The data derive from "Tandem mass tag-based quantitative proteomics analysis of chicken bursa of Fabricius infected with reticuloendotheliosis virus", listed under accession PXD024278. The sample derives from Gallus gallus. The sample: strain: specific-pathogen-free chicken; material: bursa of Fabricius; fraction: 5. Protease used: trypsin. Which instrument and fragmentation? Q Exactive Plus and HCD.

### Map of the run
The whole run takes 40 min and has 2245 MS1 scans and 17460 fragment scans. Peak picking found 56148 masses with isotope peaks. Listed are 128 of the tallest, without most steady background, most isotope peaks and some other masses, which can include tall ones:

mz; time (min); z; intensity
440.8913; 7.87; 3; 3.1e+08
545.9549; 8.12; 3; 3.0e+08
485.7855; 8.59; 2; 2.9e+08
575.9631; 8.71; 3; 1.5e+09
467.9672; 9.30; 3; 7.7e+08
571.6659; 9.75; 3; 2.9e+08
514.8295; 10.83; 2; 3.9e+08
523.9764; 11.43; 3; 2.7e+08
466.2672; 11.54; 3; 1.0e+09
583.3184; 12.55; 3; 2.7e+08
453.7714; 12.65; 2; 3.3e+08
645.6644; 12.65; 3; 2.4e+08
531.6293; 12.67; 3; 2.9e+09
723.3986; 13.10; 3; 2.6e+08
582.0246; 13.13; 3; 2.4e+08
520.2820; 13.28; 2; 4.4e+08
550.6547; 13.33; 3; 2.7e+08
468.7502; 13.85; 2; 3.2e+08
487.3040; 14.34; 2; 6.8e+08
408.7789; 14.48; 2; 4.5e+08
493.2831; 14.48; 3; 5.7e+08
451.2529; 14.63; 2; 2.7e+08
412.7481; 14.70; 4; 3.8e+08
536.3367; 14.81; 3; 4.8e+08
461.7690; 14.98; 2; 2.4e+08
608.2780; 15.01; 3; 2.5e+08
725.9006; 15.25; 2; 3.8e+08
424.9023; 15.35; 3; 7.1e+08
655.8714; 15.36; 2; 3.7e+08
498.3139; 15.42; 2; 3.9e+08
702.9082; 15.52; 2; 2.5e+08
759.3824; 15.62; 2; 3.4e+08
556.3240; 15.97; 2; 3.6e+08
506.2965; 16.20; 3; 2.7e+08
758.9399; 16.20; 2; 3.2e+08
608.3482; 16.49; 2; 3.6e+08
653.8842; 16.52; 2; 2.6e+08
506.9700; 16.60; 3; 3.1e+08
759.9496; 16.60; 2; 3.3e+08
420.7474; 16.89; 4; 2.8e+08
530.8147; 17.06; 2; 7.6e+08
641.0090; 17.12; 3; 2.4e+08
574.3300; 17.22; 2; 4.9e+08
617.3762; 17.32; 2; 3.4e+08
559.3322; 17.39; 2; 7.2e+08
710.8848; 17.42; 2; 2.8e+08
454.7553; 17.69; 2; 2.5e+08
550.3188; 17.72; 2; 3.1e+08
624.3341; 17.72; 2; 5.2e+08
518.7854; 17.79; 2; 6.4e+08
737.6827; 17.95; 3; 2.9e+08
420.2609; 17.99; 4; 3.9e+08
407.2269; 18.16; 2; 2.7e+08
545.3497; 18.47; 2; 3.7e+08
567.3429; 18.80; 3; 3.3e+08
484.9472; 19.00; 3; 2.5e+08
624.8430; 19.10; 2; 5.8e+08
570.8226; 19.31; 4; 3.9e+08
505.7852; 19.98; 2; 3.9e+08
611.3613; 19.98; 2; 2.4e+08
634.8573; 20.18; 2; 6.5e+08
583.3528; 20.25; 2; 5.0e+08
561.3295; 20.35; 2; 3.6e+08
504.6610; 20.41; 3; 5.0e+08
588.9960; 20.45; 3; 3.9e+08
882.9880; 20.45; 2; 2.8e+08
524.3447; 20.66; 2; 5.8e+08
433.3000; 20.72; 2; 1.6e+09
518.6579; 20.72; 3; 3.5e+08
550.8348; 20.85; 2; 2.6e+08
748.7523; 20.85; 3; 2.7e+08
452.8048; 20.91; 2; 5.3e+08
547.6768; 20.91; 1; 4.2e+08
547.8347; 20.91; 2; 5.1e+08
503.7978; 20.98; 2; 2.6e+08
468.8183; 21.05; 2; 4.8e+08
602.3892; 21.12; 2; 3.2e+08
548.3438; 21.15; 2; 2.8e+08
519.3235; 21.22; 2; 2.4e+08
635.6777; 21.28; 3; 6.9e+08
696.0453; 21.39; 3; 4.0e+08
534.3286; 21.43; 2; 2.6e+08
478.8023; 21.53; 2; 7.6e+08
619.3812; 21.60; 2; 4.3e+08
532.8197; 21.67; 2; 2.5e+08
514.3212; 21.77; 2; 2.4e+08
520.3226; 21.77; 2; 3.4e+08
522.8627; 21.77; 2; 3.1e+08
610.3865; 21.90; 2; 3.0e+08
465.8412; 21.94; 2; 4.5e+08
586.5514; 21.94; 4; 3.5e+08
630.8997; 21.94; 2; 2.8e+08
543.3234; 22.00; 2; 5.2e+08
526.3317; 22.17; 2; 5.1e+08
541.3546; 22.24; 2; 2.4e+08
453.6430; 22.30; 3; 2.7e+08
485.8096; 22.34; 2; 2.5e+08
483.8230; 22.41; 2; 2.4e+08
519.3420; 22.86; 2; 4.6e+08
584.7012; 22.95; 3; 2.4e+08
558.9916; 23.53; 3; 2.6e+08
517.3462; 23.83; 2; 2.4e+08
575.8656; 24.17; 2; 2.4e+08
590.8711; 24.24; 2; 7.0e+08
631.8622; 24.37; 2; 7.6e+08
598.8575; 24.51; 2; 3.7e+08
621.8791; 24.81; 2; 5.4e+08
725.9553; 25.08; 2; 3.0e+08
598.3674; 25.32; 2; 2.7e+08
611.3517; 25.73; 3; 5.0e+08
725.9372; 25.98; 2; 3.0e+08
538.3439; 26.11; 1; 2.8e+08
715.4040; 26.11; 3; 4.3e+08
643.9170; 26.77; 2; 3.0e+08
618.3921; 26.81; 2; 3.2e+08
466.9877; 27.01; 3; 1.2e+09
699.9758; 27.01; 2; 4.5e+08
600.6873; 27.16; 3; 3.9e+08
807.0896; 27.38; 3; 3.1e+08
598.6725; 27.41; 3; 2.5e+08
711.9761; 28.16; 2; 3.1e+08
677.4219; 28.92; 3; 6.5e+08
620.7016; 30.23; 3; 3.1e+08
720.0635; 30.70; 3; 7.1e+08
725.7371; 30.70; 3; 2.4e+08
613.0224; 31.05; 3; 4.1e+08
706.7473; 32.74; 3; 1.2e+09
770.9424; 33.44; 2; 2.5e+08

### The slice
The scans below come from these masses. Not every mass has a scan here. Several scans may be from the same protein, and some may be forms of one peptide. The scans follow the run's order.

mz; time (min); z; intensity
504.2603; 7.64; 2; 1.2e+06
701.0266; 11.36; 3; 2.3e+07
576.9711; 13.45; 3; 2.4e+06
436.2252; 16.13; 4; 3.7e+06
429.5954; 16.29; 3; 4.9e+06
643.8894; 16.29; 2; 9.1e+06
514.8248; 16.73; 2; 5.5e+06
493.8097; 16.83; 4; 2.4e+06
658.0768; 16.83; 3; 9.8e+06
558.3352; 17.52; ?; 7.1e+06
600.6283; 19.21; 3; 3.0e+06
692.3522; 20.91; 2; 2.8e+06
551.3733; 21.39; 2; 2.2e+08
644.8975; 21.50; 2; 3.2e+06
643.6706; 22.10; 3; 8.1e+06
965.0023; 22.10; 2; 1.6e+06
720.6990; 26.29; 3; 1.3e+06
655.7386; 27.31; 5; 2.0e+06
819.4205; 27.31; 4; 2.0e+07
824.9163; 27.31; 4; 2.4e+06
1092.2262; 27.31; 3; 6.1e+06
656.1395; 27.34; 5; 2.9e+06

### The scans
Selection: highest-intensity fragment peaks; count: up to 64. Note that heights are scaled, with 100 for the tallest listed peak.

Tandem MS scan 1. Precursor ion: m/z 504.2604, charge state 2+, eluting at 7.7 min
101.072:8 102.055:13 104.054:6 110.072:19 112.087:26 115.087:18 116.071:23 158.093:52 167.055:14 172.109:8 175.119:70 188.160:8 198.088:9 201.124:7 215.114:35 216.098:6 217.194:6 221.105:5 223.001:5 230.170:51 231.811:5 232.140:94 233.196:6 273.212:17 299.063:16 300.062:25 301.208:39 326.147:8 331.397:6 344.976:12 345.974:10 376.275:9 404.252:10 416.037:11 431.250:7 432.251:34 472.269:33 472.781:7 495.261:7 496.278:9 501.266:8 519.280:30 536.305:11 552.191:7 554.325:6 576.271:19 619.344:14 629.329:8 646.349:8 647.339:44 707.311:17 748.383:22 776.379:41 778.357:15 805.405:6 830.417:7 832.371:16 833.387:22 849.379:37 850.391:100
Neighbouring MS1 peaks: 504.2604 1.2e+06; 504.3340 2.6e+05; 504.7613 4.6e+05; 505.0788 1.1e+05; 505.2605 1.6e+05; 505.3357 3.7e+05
Candidates: {"(tmt)-AMSQEGR": 0.75}
From: Nuclear autoantigenic sperm protein (NASP, A0A8V1A0K5), if the peptide is right
Assignments: {"175.12": "y1", "232.14": "y2", "576.27": "y5", "707.31": "y6", "301.21": "b1", "432.25": "b2", "519.28": "b3", "647.34": "b4", "776.38": "b5", "158.09": "y1-NH3", "215.11": "y2-NH3", "501.27": "b3-H2O", "629.33": "b4-H2O", "273.21": "a1", "404.25": "a2", "619.34": "a4", "748.38": "a5", "495.26": "p-H2O²⁺", "198.09": "int. SQ-H2O", "216.10": "int. SQ", "101.07": "immonium Q", "102.06": "immonium E", "104.05": "immonium M", "112.09": "immonium R-NH3", "230.17": "whole tag"}

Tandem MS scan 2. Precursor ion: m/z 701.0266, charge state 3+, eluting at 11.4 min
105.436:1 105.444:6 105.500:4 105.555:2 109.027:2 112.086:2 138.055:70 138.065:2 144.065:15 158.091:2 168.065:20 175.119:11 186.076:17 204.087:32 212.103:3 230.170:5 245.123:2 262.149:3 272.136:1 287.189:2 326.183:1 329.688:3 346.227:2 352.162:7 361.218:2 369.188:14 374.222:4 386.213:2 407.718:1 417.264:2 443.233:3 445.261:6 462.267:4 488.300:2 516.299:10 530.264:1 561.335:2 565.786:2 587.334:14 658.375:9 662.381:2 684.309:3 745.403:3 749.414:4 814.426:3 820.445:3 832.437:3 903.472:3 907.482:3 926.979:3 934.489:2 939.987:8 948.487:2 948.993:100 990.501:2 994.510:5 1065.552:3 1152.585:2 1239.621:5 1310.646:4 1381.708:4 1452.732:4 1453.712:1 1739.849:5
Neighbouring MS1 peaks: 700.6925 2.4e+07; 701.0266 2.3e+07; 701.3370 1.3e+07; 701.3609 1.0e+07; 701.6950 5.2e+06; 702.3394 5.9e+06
Candidates: unassigned

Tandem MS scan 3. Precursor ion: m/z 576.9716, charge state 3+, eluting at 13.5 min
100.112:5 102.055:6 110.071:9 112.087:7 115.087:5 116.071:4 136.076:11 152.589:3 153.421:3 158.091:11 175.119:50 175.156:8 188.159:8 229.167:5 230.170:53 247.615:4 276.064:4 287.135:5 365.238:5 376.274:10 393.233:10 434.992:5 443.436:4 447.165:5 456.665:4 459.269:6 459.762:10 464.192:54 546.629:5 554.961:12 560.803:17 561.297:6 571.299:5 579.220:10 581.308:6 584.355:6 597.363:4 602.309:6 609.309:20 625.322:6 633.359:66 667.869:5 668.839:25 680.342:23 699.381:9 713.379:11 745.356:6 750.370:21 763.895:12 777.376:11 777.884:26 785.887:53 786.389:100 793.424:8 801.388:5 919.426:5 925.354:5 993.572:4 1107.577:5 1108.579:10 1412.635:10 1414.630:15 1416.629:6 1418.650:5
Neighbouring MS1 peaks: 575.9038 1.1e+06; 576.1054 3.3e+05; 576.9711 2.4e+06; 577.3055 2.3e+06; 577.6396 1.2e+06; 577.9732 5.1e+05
Candidates: {"(tmt)-YSEAIK(tmt)DC(cam)ER": 0.99}
From: Small glutamine-rich tetratricopeptide repeat-containing protein beta (SGTB, A0A8V0YF56)
Assignments: {"175.12": "y1", "464.19": "y3", "579.22": "y4", "560.80": "y7²⁺", "625.32": "y8²⁺", "668.84": "y9²⁺", "393.23": "b1", "609.31": "b3", "680.34": "b4", "793.42": "b5", "633.36": "b7²⁺", "713.38": "b8²⁺", "158.09": "y1-NH3", "287.14": "y2-NH3", "447.17": "y3-NH3", "365.24": "a1", "581.31": "a3", "571.30": "p-NH3³⁺", "276.06": "int. DC(cam)", "102.06": "immonium E", "112.09": "immonium R-NH3", "136.08": "immonium Y", "230.17": "whole tag"}

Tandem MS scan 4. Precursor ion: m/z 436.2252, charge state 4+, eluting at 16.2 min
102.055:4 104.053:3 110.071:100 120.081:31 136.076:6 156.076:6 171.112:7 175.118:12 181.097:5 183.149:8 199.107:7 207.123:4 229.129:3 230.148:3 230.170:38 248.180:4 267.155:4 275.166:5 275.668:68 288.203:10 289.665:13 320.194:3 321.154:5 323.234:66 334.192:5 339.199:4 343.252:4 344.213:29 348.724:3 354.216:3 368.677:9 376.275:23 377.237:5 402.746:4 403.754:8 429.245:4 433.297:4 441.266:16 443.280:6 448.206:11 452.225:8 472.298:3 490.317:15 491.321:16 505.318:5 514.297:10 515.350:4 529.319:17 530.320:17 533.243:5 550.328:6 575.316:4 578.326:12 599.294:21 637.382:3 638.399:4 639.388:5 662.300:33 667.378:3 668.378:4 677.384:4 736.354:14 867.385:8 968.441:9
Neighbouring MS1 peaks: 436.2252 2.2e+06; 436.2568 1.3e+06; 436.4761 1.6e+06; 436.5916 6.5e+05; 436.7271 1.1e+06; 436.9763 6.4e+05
Candidates: {"(tmt)-NPHVPTMHFNYR": 0.99}
From: Oxygen-dependent coproporphyrinogen-III oxidase, mitochondrial (CPOX, A0A8V0XKY4)
Assignments: {"175.12": "y1", "452.23": "y3", "599.29": "y4", "736.35": "y5", "368.68": "y5²⁺", "867.39": "y6", "968.44": "y7", "533.24": "y8²⁺", "344.21": "b1", "441.27": "b2", "578.33": "b3", "289.67": "b3²⁺", "677.38": "b4", "339.20": "b4²⁺", "321.15": "y2-NH3", "429.25": "b6-H2O²⁺", "550.33": "a3", "171.11": "int. PT-CO", "181.10": "int. PT-H2O", "199.11": "int. PT", "104.05": "immonium M", "110.07": "immonium H", "120.08": "immonium F", "136.08": "immonium Y", "230.17": "whole tag"}

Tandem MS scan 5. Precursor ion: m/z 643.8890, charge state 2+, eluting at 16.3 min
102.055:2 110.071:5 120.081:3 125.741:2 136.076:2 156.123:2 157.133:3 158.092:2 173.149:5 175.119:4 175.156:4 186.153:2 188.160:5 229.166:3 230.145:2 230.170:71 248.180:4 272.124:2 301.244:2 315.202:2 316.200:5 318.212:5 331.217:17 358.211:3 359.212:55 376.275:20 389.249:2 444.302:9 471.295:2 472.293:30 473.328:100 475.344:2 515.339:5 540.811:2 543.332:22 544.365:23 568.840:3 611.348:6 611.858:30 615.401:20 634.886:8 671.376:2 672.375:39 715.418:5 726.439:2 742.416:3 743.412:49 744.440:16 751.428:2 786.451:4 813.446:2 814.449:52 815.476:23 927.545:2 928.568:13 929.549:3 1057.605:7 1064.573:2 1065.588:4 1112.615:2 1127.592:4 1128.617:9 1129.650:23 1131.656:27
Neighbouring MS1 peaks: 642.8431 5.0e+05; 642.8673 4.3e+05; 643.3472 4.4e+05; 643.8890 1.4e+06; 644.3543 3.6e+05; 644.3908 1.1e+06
Candidates: {"(tmt)-ELAEAAPK(tmt)": 0.99}
From: NADP-retinol dehydrogenase (RDH10, A0A1D5PLZ3)
Assignments: {"376.28": "y1", "473.33": "y2", "544.37": "y3", "615.40": "y4", "744.44": "y5", "815.48": "y6", "928.57": "y7", "359.21": "b1", "472.29": "b2", "543.33": "b3", "672.38": "b4", "743.41": "b5", "814.45": "b6", "726.44": "y5-H2O", "331.22": "a1", "444.30": "a2", "515.34": "a3", "715.42": "a5", "786.45": "a6", "634.89": "p-H2O²⁺", "272.12": "int. AEA", "102.06": "immonium E", "230.17": "whole tag"}

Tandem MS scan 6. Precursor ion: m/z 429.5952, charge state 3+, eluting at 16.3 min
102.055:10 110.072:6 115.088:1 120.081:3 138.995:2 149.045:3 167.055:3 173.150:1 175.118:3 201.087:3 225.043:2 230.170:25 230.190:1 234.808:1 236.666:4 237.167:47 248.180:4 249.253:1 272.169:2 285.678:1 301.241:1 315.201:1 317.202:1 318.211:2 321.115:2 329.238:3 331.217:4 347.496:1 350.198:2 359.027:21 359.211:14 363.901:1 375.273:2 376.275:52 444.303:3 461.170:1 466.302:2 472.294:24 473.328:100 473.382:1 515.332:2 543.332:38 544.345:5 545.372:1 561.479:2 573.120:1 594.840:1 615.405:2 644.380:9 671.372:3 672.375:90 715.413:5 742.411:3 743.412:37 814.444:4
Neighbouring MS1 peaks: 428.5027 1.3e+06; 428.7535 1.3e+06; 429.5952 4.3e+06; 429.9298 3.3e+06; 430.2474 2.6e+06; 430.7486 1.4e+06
The same neutral mass as scan 5, in a different charge state and at about the same time. Recurring here: that scan's b2, b3, b4, b5, b6, y1, y2 and y4.
Candidates: {"(tmt)-ELAEAAPK(tmt)": 0.99}
From: NADP-retinol dehydrogenase (RDH10, A0A1D5PLZ3)
Assignments: {"376.28": "y1", "473.33": "y2", "237.17": "y2²⁺", "615.41": "y4", "359.21": "b1", "472.29": "b2", "543.33": "b3", "672.38": "b4", "743.41": "b5", "814.44": "b6", "331.22": "a1", "444.30": "a2", "515.33": "a3", "644.38": "a4", "715.41": "a5", "201.09": "int. AE", "102.06": "immonium E", "230.17": "whole tag"}

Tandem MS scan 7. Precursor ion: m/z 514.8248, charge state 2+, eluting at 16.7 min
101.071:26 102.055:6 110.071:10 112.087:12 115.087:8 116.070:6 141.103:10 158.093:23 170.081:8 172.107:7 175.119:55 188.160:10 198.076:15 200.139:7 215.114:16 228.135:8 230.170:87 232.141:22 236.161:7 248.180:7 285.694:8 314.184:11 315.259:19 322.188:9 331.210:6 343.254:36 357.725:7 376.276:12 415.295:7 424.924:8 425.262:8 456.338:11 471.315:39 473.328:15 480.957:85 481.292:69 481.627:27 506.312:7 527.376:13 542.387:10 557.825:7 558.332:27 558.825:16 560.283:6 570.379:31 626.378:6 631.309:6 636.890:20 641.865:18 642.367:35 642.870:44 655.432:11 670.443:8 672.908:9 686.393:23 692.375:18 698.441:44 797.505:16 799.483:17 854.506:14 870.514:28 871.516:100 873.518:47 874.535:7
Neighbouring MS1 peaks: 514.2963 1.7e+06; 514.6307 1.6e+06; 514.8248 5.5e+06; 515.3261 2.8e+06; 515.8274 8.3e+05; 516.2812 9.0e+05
Candidates: {"(tmt)-LQVQVGR": 0.99}
From: Serpin family G member 1 (SERPING1, A0A8V1A5Q4)
Assignments: {"175.12": "y1", "232.14": "y2", "331.21": "y3", "558.33": "y5", "686.39": "y6", "343.25": "b1", "471.32": "b2", "570.38": "b3", "698.44": "b4", "797.51": "b5", "158.09": "y1-NH3", "215.11": "y2-NH3", "314.18": "y3-NH3", "315.26": "a1", "542.39": "a3", "670.44": "a4", "506.31": "p-NH3²⁺", "101.07": "immonium Q", "112.09": "immonium R-NH3", "230.17": "whole tag"}

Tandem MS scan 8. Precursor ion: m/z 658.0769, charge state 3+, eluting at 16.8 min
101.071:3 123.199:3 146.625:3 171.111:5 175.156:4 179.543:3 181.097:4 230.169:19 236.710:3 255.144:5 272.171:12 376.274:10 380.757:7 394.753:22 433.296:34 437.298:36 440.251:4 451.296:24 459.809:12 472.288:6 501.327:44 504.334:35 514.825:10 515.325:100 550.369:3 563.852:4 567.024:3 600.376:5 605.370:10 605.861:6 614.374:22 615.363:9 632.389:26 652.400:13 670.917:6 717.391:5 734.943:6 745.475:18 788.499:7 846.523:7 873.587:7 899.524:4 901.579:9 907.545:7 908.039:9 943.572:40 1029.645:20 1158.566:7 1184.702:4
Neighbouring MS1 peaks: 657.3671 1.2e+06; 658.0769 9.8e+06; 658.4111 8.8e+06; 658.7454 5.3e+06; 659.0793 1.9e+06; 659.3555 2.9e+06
Candidates: {"(tmt)-K(tmt)SNLQPTLQAGK(tmt)": 0.99}
From: Cell cycle control protein 50A (TMEM30A, Q5F362)
Assignments: {"376.27": "y1", "433.30": "y2", "504.33": "y3", "632.39": "y4", "745.48": "y5", "846.52": "y6", "943.57": "y7", "472.29": "y7²⁺", "1184.70": "y9", "788.50": "b3", "394.75": "b3²⁺", "901.58": "b4", "451.30": "b4²⁺", "1029.65": "b5", "515.33": "b5²⁺", "563.85": "b6²⁺", "614.37": "b7²⁺", "670.92": "b8²⁺", "734.94": "b9²⁺", "615.36": "y4-NH3", "605.37": "b7-H2O²⁺", "605.86": "b7-NH3²⁺", "873.59": "a4", "652.40": "p-NH3³⁺", "440.25": "int. LQPT", "101.07": "immonium Q", "230.17": "whole tag"}

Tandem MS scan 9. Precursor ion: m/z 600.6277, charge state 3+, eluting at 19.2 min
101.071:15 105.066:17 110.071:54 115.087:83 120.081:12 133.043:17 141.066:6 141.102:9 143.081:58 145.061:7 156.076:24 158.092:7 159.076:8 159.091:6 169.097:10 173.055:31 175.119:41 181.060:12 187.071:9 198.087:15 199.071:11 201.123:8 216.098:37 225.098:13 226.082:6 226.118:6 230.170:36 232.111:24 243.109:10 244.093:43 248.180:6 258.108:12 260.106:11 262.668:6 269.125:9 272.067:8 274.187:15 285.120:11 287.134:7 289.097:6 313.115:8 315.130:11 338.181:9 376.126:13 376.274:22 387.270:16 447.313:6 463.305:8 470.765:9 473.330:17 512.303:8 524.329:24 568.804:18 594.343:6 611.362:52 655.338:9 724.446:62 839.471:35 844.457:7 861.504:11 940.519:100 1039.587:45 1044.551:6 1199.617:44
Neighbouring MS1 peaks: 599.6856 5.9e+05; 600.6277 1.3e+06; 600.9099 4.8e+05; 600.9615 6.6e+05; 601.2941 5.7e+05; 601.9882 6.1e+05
Candidates: {"AADGASQC(cam)VTDISHLVR": 0.99}
From: Nuclear autoantigenic sperm protein (NASP, A0A8V1A0K5)
Assignments: {"175.12": "y1", "274.19": "y2", "387.27": "y3", "524.33": "y4", "262.67": "y4²⁺", "611.36": "y5", "724.45": "y6", "839.47": "y7", "940.52": "y8", "470.77": "y8²⁺", "1039.59": "y9", "1199.62": "y10", "143.08": "b2", "258.11": "b3", "315.13": "b4", "158.09": "y1-NH3", "655.34": "y11-H2O²⁺", "115.09": "a2", "287.13": "a4", "141.07": "int. AS-H2O", "145.06": "int. DG-CO", "159.08": "int. AS", "173.06": "int. DG", "187.07": "int. AD", "198.09": "int. SQ-H2O", "201.12": "int. VT", "216.10": "int. SQ", "225.10": "int. SH", "232.11": "int. C(cam)V-CO", "244.09": "int. ADG", "260.11": "int. C(cam)V", "289.10": "int. QC(cam)", "338.18": "int. ISH", "376.13": "int. SQC(cam)", "101.07": "immonium Q", "110.07": "immonium H", "133.04": "immonium C(cam)"}

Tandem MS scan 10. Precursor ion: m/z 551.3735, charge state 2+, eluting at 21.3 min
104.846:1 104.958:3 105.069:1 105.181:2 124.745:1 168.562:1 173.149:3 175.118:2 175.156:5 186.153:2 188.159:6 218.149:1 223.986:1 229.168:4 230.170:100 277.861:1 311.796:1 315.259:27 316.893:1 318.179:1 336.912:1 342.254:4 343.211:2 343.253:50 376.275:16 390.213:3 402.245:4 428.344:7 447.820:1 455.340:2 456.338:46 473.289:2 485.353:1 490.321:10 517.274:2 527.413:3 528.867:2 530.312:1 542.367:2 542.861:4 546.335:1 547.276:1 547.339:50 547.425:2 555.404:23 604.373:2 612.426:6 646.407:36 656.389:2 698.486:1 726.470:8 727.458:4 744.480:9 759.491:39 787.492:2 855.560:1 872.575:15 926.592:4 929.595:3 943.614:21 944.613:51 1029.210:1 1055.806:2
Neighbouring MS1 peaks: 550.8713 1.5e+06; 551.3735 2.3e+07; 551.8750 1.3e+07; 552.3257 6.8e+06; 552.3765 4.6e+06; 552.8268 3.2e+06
Candidates: {"(tmt)-LLAAGAK(tmt)": 0.50}
From: G protein subunit beta 1 like (GNB1L, A0A8V1A5Q7), if the peptide is right
Assignments: {"376.28": "y1", "646.41": "y5", "759.49": "y6", "343.25": "b1", "456.34": "b2", "726.47": "b6", "315.26": "a1", "428.34": "a2", "542.37": "p-H2O²⁺", "542.86": "p-NH3²⁺", "230.17": "whole tag"}

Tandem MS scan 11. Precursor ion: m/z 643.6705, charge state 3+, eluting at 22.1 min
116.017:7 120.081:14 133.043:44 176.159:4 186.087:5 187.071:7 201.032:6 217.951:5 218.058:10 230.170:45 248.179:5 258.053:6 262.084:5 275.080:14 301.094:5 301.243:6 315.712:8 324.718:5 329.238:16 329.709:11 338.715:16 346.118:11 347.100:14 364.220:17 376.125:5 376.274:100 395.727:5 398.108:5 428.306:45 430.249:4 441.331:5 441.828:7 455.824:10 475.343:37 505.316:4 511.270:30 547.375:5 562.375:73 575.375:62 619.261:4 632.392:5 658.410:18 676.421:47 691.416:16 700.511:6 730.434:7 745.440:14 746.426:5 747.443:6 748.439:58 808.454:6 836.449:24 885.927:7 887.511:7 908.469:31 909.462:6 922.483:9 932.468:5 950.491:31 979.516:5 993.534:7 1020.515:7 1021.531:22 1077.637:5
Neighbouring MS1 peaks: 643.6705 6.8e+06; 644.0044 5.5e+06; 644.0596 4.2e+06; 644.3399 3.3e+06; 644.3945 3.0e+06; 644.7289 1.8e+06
Candidates: {"(tmt)-VVFTC(cam)NAC(cam)GESVK(tmt)": 0.99}
From: Cell growth-regulating nucleolar protein (LYAR, A0A8V0Y4W0)
Assignments: {"376.27": "y1", "475.34": "y2", "562.38": "y3", "691.42": "y4", "748.44": "y5", "908.47": "y6", "329.24": "b1", "428.31": "b2", "575.38": "b3", "676.42": "b4", "836.45": "b5", "950.49": "b6", "1021.53": "b7", "730.43": "y5-H2O", "658.41": "b4-H2O", "301.24": "a1", "547.38": "a3", "808.45": "a5", "993.53": "a7", "186.09": "int. NA", "187.07": "int. GE", "218.06": "int. C(cam)G", "262.08": "int. TC(cam)", "275.08": "int. C(cam)N", "346.12": "int. C(cam)NA", "347.10": "int. C(cam)GE", "376.13": "int. TC(cam)N", "120.08": "immonium F", "133.04": "immonium C(cam)", "230.17": "whole tag"}

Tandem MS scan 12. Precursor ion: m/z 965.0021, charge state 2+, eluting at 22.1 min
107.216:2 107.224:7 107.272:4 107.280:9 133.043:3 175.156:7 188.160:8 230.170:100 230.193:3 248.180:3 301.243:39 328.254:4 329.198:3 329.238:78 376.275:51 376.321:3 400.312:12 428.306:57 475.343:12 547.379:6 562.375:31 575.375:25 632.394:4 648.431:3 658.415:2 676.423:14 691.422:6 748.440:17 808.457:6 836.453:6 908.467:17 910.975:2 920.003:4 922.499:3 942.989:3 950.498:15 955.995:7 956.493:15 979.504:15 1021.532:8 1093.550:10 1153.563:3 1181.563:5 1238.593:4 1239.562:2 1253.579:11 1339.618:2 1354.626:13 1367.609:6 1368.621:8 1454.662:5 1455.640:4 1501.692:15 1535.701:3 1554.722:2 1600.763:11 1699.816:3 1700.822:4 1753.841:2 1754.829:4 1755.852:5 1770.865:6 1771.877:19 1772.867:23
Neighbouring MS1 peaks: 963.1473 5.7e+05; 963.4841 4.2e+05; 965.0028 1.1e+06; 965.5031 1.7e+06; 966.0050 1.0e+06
The same neutral mass as scan 11, at another charge and at about the same time. Shared peaks include scan 11's b6, b7, y1, y2, y3, y4, y5 and y6.
Candidates: {"(tmt)-VVFTC(cam)NAC(cam)GESVK(tmt)": 0.99}
From: Cell growth-regulating nucleolar protein (LYAR, A0A8V0Y4W0)
Assignments: {"376.28": "y1", "475.34": "y2", "562.38": "y3", "691.42": "y4", "748.44": "y5", "908.47": "y6", "979.50": "y7", "1093.55": "y8", "1253.58": "y9", "1354.63": "y10", "1501.69": "y11", "1600.76": "y12", "329.24": "b1", "428.31": "b2", "575.38": "b3", "676.42": "b4", "836.45": "b5", "950.50": "b6", "1021.53": "b7", "1181.56": "b8", "1238.59": "b9", "1454.66": "b11", "658.42": "b4-H2O", "301.24": "a1", "400.31": "a2", "547.38": "a3", "648.43": "a4", "808.46": "a5", "922.50": "a6", "1153.56": "a8", "956.00": "p-H2O²⁺", "956.49": "p-NH3²⁺", "133.04": "immonium C(cam)", "230.17": "whole tag"}

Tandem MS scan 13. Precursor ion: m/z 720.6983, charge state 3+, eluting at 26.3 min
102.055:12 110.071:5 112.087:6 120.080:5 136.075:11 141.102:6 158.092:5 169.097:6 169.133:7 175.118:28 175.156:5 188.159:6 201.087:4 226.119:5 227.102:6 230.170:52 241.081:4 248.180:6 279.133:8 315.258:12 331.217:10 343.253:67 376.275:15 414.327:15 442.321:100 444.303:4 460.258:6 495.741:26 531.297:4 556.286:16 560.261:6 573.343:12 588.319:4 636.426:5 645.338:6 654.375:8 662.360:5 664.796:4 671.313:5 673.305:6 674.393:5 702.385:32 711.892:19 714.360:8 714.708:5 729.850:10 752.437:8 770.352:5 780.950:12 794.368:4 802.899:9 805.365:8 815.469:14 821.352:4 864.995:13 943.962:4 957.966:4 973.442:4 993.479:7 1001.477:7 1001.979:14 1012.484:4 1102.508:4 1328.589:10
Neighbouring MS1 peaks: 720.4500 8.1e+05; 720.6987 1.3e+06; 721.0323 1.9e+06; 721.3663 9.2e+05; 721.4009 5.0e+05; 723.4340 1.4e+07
Candidates: {"(tmt)-TLEELPEEYRDFYAR": 0.99}
From: tRNA wybutosine-synthesizing protein 5 (TYW5, E1C7T6)
Assignments: {"175.12": "y1", "556.29": "y4", "671.31": "y5", "495.74": "y7²⁺", "560.26": "y8²⁺", "673.31": "y10²⁺", "729.85": "y11²⁺", "794.37": "y12²⁺", "331.22": "b1", "444.30": "b2", "573.34": "b3", "702.39": "b4", "815.47": "b5", "802.90": "b11²⁺", "957.97": "b13²⁺", "993.48": "b14²⁺", "158.09": "y1-NH3", "973.44": "y7-NH3", "1328.59": "y10-NH3", "664.80": "y10-NH3²⁺", "674.39": "a4", "102.06": "immonium E", "112.09": "immonium R-NH3", "120.08": "immonium F", "136.08": "immonium Y", "230.17": "whole tag"}

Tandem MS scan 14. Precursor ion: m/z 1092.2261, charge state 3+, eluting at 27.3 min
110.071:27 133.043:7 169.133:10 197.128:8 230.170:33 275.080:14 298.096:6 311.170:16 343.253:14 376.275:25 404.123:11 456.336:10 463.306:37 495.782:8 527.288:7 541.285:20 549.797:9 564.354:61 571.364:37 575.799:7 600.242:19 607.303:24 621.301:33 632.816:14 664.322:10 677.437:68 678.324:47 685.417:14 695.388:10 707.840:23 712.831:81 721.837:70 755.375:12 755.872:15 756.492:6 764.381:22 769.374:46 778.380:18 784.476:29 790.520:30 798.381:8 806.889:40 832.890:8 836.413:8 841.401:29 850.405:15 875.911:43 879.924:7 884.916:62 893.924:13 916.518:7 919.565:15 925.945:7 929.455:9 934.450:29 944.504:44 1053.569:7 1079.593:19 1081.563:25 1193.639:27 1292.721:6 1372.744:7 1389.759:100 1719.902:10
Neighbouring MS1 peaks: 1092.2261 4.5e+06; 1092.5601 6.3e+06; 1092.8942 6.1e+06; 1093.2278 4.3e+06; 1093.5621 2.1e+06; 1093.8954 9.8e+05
Candidates: {"(tmt)-LIDNVC(cam)HC(cam)NSIGSSVPVNC(cam)EILTSK(tmt)": 0.99}
From: Epithelial cell adhesion molecule (EPCAM, Q5F381)
Assignments: {"376.28": "y1", "463.31": "y2", "564.35": "y3", "677.44": "y4", "790.52": "y5", "919.57": "y6", "1079.59": "y7", "1193.64": "y8", "1389.76": "y10", "695.39": "y10²⁺", "1719.90": "y14", "343.25": "b1", "456.34": "b2", "571.36": "b3", "784.48": "b5", "944.50": "b6", "1081.56": "b7", "541.29": "b7²⁺", "621.30": "b8²⁺", "678.32": "b9²⁺", "721.84": "b10²⁺", "778.38": "b11²⁺", "806.89": "b12²⁺", "850.41": "b13²⁺", "893.92": "b14²⁺", "712.83": "b10-H2O²⁺", "769.37": "b11-H2O²⁺", "798.38": "b12-NH3²⁺", "841.40": "b13-H2O²⁺", "884.92": "b14-H2O²⁺", "934.45": "b15-H2O²⁺", "1053.57": "a7", "169.13": "int. VP-CO", "197.13": "int. VP", "275.08": "int. C(cam)N", "298.10": "int. C(cam)H", "311.17": "int. PVN", "404.12": "int. NC(cam)E", "600.24": "int. PVNC(cam)E", "110.07": "immonium H", "133.04": "immonium C(cam)", "230.17": "whole tag"}

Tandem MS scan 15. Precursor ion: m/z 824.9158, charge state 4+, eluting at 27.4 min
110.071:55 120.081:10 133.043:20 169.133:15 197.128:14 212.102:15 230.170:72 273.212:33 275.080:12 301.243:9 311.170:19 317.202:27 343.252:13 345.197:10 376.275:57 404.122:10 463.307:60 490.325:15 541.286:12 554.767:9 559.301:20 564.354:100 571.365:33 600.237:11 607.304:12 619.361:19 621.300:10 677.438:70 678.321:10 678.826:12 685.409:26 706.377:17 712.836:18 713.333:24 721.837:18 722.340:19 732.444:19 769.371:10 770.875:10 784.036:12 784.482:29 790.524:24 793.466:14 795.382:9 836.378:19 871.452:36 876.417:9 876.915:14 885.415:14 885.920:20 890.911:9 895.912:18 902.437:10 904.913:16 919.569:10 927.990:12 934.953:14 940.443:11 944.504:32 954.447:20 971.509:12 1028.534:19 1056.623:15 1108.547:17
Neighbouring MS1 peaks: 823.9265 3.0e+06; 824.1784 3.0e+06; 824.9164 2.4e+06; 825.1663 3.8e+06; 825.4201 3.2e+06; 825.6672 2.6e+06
Candidates: unassigned

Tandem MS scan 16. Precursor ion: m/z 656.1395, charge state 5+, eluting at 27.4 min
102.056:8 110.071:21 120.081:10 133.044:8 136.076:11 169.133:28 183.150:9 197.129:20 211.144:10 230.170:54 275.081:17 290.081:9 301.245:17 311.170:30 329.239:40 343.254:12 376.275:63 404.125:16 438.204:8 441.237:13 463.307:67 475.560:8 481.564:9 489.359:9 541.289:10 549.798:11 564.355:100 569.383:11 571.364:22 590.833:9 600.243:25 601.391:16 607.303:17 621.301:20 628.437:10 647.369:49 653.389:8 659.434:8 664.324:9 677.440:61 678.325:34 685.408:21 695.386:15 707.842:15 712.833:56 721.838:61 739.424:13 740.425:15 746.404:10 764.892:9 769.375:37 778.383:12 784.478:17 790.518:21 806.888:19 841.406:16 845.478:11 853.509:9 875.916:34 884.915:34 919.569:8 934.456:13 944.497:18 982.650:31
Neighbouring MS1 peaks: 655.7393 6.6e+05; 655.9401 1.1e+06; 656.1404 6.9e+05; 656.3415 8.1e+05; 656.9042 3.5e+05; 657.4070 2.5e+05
Candidates: {"(tmt)-LIDNVC(cam)HC(cam)NSIGSSVPVNC(cam)EILTSK(tmt) with an M+2 precursor": 0.99}
From: Epithelial cell adhesion molecule (EPCAM, Q5F381)
Assignments: {"376.28": "y1", "463.31": "y2", "564.36": "y3", "677.44": "y4", "790.52": "y5", "919.57": "y6", "695.39": "y10²⁺", "343.25": "b1", "571.36": "b3", "685.41": "b4", "784.48": "b5", "944.50": "b6", "541.29": "b7²⁺", "621.30": "b8²⁺", "678.33": "b9²⁺", "721.84": "b10²⁺", "778.38": "b11²⁺", "806.89": "b12²⁺", "659.43": "y4-H2O", "712.83": "b10-H2O²⁺", "769.38": "b11-H2O²⁺", "841.41": "b13-H2O²⁺", "884.92": "b14-H2O²⁺", "934.46": "b15-H2O²⁺", "169.13": "int. VP-CO", "197.13": "int. VP", "275.08": "int. C(cam)N", "290.08": "int. C(cam)E", "311.17": "int. PVN", "404.13": "int. NC(cam)E", "600.24": "int. PVNC(cam)E", "102.06": "immonium E", "110.07": "immonium H", "133.04": "immonium C(cam)", "230.17": "whole tag"}

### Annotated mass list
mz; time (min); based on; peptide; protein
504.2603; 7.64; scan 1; (tmt)-AMSQEGR (uncertain); NASP, if the peptide is right
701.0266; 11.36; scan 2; unassigned; -
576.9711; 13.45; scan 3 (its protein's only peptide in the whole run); (tmt)-YSEAIK(tmt)DC(cam)ER; SGTB (rests on one peptide)
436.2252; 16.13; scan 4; (tmt)-NPHVPTMHFNYR; CPOX
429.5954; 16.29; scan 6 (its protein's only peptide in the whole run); (tmt)-ELAEAAPK(tmt); RDH10 (rests on one peptide)
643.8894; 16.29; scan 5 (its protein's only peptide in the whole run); (tmt)-ELAEAAPK(tmt); RDH10 (rests on one peptide)
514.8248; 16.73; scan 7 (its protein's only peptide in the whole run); (tmt)-LQVQVGR; SERPING1 (rests on one peptide)
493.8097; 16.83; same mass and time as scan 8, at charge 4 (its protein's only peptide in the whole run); (tmt)-K(tmt)SNLQPTLQAGK(tmt); TMEM30A (rests on one peptide)
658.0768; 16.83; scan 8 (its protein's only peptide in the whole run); (tmt)-K(tmt)SNLQPTLQAGK(tmt); TMEM30A (rests on one peptide)
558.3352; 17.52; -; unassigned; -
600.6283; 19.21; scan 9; AADGASQC(cam)VTDISHLVR; NASP
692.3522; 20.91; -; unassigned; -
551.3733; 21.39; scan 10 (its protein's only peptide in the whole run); (tmt)-LLAAGAK(tmt) (only a guess); GNB1L, if the peptide is right (rests on one peptide)
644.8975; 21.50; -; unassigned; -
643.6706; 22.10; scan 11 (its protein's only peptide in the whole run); (tmt)-VVFTC(cam)NAC(cam)GESVK(tmt); LYAR (rests on one peptide)
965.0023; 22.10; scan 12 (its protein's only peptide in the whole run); (tmt)-VVFTC(cam)NAC(cam)GESVK(tmt); LYAR (rests on one peptide)
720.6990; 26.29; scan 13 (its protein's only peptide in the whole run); (tmt)-TLEELPEEYRDFYAR; TYW5 (rests on one peptide)
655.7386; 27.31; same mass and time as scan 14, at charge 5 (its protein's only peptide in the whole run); (tmt)-LIDNVC(cam)HC(cam)NSIGSSVPVNC(cam)EILTSK(tmt); EPCAM (rests on one peptide)
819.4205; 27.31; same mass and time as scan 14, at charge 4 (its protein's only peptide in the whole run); (tmt)-LIDNVC(cam)HC(cam)NSIGSSVPVNC(cam)EILTSK(tmt); EPCAM (rests on one peptide)
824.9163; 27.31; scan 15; unassigned; -
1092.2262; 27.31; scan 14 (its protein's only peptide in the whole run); (tmt)-LIDNVC(cam)HC(cam)NSIGSSVPVNC(cam)EILTSK(tmt); EPCAM (rests on one peptide)
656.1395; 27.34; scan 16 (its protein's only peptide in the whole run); (tmt)-LIDNVC(cam)HC(cam)NSIGSSVPVNC(cam)EILTSK(tmt) with an M+2 precursor; EPCAM (rests on one peptide)